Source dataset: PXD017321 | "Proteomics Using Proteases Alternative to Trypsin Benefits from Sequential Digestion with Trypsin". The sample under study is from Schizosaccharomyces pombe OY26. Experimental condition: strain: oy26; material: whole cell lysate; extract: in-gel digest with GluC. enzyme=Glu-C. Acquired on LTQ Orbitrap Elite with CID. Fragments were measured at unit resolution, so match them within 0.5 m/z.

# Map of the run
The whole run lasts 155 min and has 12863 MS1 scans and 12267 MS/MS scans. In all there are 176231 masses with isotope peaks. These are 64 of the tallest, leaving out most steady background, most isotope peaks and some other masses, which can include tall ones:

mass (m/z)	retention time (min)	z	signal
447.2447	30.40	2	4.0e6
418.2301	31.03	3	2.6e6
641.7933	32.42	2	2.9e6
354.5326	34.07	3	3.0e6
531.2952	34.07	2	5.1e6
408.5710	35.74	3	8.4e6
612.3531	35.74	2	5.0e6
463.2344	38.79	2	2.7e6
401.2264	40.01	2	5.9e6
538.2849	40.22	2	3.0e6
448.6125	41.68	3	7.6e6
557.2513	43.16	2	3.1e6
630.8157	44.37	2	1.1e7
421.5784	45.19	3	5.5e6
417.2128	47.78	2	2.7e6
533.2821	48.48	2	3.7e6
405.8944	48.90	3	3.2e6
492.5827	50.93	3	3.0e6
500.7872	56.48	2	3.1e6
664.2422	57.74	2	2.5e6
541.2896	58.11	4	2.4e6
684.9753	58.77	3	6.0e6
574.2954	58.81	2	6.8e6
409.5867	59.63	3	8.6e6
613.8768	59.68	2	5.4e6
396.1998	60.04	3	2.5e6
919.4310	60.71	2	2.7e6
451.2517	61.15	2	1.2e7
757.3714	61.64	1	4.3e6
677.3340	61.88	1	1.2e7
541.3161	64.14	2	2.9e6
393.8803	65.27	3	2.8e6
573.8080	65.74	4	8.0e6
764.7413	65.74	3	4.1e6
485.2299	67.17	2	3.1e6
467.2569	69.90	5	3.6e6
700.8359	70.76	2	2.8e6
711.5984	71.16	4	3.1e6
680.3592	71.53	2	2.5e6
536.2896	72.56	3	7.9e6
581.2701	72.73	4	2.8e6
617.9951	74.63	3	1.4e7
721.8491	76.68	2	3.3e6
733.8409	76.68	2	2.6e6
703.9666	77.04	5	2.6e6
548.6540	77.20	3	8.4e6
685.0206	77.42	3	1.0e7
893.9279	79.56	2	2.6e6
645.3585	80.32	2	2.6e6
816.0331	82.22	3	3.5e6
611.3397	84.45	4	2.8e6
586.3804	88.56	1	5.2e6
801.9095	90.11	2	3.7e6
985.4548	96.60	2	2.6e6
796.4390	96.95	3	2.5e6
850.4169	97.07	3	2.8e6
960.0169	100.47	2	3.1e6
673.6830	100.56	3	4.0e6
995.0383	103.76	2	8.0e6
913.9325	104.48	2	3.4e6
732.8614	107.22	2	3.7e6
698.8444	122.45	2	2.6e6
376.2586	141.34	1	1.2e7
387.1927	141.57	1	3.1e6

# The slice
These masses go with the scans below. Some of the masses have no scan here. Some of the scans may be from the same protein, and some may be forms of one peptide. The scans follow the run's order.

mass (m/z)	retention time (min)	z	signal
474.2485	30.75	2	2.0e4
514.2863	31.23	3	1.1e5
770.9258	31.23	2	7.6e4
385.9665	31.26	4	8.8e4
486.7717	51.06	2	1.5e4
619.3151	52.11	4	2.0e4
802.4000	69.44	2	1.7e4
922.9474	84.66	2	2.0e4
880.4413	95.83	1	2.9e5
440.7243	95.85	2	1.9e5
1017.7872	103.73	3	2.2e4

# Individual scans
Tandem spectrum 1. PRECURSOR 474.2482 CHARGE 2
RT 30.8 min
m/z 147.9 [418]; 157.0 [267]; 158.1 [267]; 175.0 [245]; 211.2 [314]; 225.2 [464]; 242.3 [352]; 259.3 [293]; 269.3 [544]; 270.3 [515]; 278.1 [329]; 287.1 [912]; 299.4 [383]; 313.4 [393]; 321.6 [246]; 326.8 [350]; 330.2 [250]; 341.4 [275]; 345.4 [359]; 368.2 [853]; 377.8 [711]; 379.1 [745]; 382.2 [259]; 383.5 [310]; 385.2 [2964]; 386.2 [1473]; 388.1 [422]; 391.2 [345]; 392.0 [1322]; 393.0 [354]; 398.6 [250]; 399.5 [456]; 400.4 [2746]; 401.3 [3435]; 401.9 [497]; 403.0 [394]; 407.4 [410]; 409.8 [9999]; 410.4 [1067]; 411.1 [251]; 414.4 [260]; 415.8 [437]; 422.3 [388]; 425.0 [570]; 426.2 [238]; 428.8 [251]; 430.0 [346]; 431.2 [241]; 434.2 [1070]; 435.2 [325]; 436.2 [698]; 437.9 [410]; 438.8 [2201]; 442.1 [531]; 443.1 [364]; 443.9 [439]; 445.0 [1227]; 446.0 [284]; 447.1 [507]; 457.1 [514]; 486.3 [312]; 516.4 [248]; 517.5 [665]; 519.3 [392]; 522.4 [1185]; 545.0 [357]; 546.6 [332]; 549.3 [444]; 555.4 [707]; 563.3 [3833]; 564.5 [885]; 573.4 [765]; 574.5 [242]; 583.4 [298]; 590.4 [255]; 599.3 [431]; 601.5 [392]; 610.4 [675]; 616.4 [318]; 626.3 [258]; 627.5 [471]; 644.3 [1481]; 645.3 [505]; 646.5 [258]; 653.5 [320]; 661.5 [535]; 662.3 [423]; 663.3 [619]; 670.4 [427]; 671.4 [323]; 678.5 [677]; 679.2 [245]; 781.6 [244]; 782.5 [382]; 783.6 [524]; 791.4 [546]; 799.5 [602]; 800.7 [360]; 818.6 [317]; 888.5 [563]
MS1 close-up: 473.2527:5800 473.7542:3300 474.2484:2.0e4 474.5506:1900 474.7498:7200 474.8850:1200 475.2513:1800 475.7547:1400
Match: RLDTSARE
Confidence: very strong, 99%
Ions assigned:
- 242.3: a(2)
- 287.1: y(2)-17 or b(5)^2
- 368.2: b(3)-17
- 385.2: b(3)
- 486.3: b(4)
- 555.4: b(5)-18
- 563.3: y(5)
- 573.4: b(5)
- 574.5: b(5) M+1
- 626.3: b(6)-18
- 644.3: b(6)
- 645.3: b(6) M+1
- 782.5: b(7)-18
- 791.4: y(7)

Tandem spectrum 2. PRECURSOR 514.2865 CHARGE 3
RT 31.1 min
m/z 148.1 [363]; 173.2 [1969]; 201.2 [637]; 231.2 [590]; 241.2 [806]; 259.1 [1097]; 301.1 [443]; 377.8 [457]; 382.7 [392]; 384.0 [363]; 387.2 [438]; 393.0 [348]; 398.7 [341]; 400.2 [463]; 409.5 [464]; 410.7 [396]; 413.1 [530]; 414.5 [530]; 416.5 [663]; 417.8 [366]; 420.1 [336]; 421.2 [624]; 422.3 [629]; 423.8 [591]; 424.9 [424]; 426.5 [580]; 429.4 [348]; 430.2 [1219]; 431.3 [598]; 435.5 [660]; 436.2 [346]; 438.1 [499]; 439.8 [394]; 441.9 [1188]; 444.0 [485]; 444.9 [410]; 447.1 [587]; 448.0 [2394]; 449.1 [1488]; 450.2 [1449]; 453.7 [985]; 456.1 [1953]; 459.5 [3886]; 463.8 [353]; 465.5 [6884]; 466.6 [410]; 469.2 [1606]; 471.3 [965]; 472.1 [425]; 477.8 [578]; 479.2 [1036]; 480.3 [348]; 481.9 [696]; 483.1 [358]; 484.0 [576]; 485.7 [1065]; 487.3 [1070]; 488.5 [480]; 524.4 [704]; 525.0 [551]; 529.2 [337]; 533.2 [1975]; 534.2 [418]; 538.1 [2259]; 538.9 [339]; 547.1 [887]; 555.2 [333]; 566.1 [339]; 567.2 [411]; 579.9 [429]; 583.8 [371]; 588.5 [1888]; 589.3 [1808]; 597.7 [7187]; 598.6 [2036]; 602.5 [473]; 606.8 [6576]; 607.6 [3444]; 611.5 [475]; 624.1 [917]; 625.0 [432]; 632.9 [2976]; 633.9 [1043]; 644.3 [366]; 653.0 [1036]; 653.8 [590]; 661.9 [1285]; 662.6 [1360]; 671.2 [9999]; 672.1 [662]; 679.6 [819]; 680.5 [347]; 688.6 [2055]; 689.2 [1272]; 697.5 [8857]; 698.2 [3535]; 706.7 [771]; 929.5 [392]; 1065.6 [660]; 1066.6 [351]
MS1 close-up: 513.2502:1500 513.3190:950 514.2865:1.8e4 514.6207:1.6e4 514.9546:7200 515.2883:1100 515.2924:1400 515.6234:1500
Match: SLKHTQRKLTAEE
Confidence: very strong, 99%
Ions assigned:
- 148.1: y(1)
- 173.2: a(2)
- 201.2: b(2)
- 259.1: y(2)-18
- 423.8: y(7)^2
- 465.5: b(12)^3
- 485.7: y(12)^3
- 538.1: y(9)^2 or b(9)-18^2
- 547.1: b(9)^2
- 567.2: b(5)
- 588.5: b(10)-18^2
- 597.7: b(10)^2
- 606.8: y(10)^2
- 624.1: b(11)-18^2
- 632.9: b(11)^2
- 661.9: y(11)-18^2
- 671.2: y(11)^2
- 688.6: b(12)-18^2
- 697.5: b(12)^2

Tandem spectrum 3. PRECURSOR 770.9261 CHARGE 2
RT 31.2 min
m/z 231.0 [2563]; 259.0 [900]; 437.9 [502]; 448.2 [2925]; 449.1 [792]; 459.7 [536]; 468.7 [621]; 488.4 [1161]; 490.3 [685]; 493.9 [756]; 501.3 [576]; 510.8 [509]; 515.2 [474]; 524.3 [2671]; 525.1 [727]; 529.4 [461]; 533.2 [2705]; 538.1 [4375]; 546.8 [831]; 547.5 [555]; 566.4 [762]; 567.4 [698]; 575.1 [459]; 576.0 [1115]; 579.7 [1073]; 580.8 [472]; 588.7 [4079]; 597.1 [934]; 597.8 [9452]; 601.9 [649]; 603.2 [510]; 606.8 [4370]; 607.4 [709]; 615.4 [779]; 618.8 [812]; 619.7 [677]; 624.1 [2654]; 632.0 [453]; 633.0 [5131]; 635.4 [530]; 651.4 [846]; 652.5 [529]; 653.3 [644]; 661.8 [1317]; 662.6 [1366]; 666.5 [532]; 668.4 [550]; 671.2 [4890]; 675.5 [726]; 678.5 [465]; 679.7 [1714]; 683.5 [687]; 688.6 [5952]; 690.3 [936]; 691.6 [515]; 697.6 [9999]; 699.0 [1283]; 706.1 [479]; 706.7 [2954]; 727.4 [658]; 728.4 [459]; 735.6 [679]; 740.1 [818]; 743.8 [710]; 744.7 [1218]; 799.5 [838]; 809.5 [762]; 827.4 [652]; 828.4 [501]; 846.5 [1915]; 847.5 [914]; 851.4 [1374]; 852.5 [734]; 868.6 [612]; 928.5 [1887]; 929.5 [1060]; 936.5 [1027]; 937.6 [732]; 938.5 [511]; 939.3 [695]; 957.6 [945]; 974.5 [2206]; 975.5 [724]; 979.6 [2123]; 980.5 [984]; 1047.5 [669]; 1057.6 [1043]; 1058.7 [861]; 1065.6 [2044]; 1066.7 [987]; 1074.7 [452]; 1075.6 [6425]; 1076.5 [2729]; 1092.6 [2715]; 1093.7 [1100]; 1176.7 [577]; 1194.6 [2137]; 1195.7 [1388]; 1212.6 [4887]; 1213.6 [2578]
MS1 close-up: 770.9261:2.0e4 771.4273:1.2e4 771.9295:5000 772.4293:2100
The same neutral mass as scan 2, in a different charge state and at about the same time. The peaks in common include scan 2's b(11)^2, b(12)^2, y(10)^2 and y(11)^2.
Match: SLKHTQRKLTAEE
Confidence: very strong, 99%
Ions assigned:
- 448.2: b(4)-18
- 538.1: y(9)^2 or b(9)-18^2
- 597.8: b(10)^2 or y(10)-18^2
- 606.8: y(10)^2
- 633.0: b(11)^2
- 671.2: y(11)^2
- 690.3: y(6)
- 697.6: b(12)^2
- 727.4: y(12)^2
- 846.5: y(7)
- 847.5: y(7) M+1
- 851.4: b(7)
- 852.5: b(7) M+1
- 974.5: y(8)
- 975.5: y(8) M+1
- 979.6: b(8)
- 980.5: b(8) M+1
- 1057.6: y(9)-18
- 1058.7: y(9)-18 M+1
- 1074.7: b(9)-18
- 1075.6: y(9)
- 1076.5: y(9) M+1
- 1092.6: b(9)
- 1093.7: b(9) M+1
- 1176.7: b(10)-17
- 1194.6: y(10)-18
- 1195.7: y(10)-18 M+1
- 1212.6: y(10)
- 1213.6: y(10) M+1

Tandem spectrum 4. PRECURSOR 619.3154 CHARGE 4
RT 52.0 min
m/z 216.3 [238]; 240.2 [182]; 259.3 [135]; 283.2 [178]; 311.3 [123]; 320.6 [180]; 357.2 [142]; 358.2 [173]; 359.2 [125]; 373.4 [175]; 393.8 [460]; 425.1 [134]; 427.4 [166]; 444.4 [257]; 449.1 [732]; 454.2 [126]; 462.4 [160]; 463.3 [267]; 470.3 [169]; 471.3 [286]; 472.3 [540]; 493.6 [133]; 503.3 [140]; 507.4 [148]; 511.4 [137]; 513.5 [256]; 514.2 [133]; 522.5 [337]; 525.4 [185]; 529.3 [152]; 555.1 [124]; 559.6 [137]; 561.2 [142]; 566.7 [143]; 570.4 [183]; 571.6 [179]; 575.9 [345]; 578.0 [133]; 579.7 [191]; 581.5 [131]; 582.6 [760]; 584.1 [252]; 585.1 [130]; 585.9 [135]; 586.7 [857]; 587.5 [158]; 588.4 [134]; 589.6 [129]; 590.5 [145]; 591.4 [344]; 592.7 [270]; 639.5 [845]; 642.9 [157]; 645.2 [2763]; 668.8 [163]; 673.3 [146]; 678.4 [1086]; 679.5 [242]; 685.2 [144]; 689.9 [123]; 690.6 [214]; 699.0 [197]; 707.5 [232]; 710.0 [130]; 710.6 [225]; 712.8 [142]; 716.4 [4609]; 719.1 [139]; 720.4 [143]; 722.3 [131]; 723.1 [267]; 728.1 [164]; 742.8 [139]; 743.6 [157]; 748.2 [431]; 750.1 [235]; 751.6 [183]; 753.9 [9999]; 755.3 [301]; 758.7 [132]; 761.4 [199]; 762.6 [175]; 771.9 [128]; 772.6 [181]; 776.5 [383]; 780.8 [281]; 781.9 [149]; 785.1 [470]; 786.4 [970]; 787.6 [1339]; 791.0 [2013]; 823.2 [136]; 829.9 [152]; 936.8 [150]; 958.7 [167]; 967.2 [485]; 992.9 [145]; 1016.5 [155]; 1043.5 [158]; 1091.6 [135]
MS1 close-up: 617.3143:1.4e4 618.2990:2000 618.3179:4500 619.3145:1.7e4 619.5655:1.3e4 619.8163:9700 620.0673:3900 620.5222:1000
Match: NTLNVSGTKDSNAEEQPAKLTKE
Confidence: very strong, 99%
Ions assigned:
- 393.8: y(7)^2
- 472.3: y(4)-18
- 522.5: y(9)^2
- 586.7: y(10)^2
- 639.5: y(18)-17^3 or y(18)-18^3
- 645.2: y(18)^3
- 678.4: y(19)^3
- 707.5: b(14)-18^2
- 716.4: b(14)^2
- 723.1: y(13)^2
- 753.9: y(21)^3
- 786.4: y(7)
- 787.6: b(8) or y(22)^3
- 967.2: y(18)^2

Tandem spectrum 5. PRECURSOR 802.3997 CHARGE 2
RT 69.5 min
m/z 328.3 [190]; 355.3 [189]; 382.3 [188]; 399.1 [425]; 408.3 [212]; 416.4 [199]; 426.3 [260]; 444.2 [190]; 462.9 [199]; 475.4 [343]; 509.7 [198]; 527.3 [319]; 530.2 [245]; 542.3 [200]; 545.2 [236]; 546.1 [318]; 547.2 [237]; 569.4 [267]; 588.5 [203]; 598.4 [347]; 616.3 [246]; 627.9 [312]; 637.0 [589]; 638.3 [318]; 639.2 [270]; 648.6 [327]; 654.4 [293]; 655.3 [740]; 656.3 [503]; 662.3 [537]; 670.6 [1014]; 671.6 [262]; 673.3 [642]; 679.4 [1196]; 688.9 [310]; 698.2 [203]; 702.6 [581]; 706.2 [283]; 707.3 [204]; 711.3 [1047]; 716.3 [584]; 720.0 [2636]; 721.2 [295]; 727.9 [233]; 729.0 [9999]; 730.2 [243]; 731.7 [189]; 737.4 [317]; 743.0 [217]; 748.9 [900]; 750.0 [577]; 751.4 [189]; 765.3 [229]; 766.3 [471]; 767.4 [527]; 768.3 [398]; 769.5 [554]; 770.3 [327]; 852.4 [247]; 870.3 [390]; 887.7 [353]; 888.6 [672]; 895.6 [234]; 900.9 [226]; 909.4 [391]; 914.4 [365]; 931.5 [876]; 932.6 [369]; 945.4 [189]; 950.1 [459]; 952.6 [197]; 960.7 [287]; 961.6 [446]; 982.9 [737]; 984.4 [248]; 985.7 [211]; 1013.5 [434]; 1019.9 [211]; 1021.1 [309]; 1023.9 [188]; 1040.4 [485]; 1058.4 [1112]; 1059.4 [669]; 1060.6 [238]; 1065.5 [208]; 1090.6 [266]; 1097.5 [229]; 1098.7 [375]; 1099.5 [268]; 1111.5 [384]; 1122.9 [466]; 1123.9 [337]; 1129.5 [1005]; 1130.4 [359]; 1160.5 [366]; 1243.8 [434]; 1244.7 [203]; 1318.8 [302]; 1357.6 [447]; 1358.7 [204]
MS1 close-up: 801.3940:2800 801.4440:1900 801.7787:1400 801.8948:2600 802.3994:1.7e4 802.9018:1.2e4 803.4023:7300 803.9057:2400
Match: LATSATQQSGLANNVE
Confidence: very strong, 99%
Ions assigned:
- 426.3: b(5)-18
- 444.2: b(5)
- 527.3: b(6)-18
- 545.2: b(6)
- 546.1: y(5)
- 655.3: b(7)-18
- 673.3: b(7)
- 716.3: y(7)
- 870.3: b(9)-18
- 914.4: y(9)-17
- 931.5: y(9)
- 932.6: y(9) M+1
- 945.4: b(10)
- 1040.4: b(11)-18
- 1058.4: b(11)
- 1111.5: b(12)-18
- 1129.5: b(12)
- 1130.4: b(12) M+1
- 1160.5: y(11)
- 1357.6: b(14)
- 1358.7: b(14) M+1

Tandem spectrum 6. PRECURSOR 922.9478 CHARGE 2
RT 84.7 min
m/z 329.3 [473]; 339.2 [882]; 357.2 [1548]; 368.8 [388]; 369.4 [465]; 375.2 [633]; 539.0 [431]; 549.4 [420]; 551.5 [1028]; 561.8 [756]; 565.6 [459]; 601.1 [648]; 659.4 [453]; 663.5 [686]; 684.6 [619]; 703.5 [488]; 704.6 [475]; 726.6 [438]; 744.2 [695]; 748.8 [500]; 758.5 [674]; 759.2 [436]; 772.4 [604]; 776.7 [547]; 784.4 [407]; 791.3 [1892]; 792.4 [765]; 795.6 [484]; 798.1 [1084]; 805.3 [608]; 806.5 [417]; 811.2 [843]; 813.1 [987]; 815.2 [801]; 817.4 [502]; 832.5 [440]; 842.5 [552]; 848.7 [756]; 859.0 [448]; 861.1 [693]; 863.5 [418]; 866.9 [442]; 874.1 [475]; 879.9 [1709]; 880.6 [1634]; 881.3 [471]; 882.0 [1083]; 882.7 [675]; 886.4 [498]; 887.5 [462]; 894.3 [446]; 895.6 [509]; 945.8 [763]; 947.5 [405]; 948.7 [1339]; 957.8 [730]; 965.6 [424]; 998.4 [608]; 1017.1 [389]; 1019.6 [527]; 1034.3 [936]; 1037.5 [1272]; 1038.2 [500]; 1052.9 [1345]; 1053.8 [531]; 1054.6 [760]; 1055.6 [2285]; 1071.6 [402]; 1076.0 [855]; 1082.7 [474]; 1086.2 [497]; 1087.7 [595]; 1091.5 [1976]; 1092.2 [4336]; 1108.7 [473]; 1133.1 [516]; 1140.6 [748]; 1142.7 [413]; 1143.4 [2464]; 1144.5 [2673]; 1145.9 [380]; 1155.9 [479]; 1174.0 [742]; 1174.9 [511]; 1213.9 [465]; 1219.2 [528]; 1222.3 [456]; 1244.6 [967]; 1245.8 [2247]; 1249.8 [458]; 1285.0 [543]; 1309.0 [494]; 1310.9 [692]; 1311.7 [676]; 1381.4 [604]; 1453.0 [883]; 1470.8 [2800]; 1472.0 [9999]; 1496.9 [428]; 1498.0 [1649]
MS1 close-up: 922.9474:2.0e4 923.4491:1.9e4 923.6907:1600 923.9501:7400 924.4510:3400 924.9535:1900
Match: TSSVPETPVGVSAANVSNE
Confidence: strong, 90%
Ions assigned:
- 357.2: b(4)-18
- 375.2: b(4)
- 791.3: y(8)
- 792.4: y(8) M+1
- 880.6: b(9)-18
- 947.5: y(10)
- 1054.6: b(11)
- 1143.4: y(12)
- 1244.6: y(13)
- 1470.8: y(15)
- 1496.9: b(16)

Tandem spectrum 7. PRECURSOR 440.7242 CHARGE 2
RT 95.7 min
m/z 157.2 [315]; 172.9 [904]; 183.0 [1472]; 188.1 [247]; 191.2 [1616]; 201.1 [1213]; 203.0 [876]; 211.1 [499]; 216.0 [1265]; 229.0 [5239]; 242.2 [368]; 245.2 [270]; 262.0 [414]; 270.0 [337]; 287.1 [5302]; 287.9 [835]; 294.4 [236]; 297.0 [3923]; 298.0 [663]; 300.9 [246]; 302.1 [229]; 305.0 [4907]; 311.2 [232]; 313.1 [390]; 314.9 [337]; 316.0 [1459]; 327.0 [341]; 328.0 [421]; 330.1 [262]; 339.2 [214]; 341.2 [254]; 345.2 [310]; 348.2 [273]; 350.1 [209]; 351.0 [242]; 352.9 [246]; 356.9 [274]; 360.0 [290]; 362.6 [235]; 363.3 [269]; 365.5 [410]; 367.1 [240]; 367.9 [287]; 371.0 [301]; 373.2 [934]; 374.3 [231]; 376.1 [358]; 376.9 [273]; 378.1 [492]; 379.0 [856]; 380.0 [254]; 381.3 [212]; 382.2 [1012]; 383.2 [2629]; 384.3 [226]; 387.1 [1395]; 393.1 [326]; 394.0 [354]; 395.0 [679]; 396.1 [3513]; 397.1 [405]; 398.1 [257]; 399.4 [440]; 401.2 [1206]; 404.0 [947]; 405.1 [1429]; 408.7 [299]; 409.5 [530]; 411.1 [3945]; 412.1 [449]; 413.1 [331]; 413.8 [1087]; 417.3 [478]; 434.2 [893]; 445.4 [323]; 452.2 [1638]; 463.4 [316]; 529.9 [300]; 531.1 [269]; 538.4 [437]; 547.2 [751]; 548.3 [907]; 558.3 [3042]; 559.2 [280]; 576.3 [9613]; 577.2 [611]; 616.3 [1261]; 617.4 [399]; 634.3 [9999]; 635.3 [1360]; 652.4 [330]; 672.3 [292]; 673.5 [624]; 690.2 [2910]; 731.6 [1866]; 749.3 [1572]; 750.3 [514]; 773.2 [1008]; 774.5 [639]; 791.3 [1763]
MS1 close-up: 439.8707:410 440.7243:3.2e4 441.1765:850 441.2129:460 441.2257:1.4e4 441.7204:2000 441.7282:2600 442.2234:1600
Match: LDSLFNTA
Confidence: very strong, 99%
Ions assigned:
- 191.2: y(2)
- 201.1: a(2)
- 211.1: b(2)-18
- 229.0: b(2)
- 287.1: y(3)-18
- 305.0: y(3)
- 316.0: b(3)
- 411.1: b(4)-18
- 412.1: b(4)-18 M+1
- 452.2: y(4)
- 547.2: y(5)-18
- 558.3: b(5)-18
- 559.2: b(5)-18 M+1
- 576.3: b(5)
- 577.2: b(5) M+1
- 672.3: b(6)-18
- 690.2: b(6)
- 749.3: y(7)-18
- 773.2: b(7)-18
- 791.3: b(7)

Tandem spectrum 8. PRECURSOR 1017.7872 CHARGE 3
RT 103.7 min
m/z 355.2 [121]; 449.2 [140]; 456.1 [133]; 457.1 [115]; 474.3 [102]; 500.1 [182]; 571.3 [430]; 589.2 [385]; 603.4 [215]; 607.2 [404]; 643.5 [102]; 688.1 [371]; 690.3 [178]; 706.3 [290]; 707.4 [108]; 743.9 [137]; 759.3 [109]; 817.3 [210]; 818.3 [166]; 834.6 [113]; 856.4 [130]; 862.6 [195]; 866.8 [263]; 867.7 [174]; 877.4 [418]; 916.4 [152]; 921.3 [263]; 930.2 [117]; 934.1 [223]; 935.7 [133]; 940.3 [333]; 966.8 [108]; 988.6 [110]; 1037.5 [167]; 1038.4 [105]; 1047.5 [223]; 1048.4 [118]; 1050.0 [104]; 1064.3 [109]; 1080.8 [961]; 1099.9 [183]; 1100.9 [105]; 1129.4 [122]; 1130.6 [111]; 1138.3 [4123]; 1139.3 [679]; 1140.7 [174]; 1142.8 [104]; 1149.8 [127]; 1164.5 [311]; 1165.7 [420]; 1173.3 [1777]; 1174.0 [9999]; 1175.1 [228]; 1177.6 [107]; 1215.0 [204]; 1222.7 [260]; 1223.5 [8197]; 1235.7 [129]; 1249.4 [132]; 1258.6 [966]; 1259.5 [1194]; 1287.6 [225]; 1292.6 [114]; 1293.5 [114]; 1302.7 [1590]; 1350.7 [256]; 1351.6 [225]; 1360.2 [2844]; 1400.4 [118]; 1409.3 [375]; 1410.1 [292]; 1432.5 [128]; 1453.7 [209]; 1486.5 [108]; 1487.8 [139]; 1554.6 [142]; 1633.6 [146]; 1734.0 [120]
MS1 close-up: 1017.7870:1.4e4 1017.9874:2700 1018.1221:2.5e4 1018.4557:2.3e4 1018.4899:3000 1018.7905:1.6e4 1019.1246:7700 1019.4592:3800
Match: SFVDSAVADNDVVVFAKSYC[Carbamidomethyl]PYC[Carbamidomethyl]HATE
Confidence: very strong, 99%
Ions assigned:
- 589.2: b(6)-18
- 607.2: b(6)
- 706.3: b(7)
- 707.4: b(7) M+1
- 817.3: y(13)^2
- 866.8: y(14)^2
- 877.4: y(7)
- 1080.8: y(18)^2
- 1138.3: y(19)^2
- 1164.5: y(20)-18^2
- 1174.0: y(20)^2
- 1223.5: y(21)^2
- 1258.6: y(22)^2
- 1287.6: y(10)
- 1350.7: y(24)-18^2
- 1409.3: y(25)^2

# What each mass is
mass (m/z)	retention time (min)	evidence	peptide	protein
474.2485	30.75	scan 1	RLDTSARE	taf12
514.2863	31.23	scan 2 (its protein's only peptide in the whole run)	SLKHTQRKLTAEE	rpl501 (rests on one peptide)
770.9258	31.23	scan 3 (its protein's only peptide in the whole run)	SLKHTQRKLTAEE	rpl501 (rests on one peptide)
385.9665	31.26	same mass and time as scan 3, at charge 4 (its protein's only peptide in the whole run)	SLKHTQRKLTAEE	rpl501 (rests on one peptide)
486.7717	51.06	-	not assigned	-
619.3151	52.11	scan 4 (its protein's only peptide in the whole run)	NTLNVSGTKDSNAEEQPAKLTKE	tma22 (rests on one peptide)
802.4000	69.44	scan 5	LATSATQQSGLANNVE	taf12
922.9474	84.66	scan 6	TSSVPETPVGVSAANVSNE	taf12
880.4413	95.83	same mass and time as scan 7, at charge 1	LDSLFNTA	grx1
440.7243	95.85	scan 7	LDSLFNTA	grx1
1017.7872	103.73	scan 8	SFVDSAVADNDVVVFAKSYC[Carbamidomethyl]PYC[Carbamidomethyl]HATE	grx1

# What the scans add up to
- Scans 1, 5 and 6: 3 peptides of SAGA complex/transcription factor TFIID complex subunit Taf12 (taf12, O13722). These scans cover residues 152-159, 242-260 and 264-279 of its 450 residues.
- Scans 7 and 8: 2 peptides of Glutaredoxin-1 (grx1, O36032). These scans cover residues 6-32 and 94-101 of its 101 residues.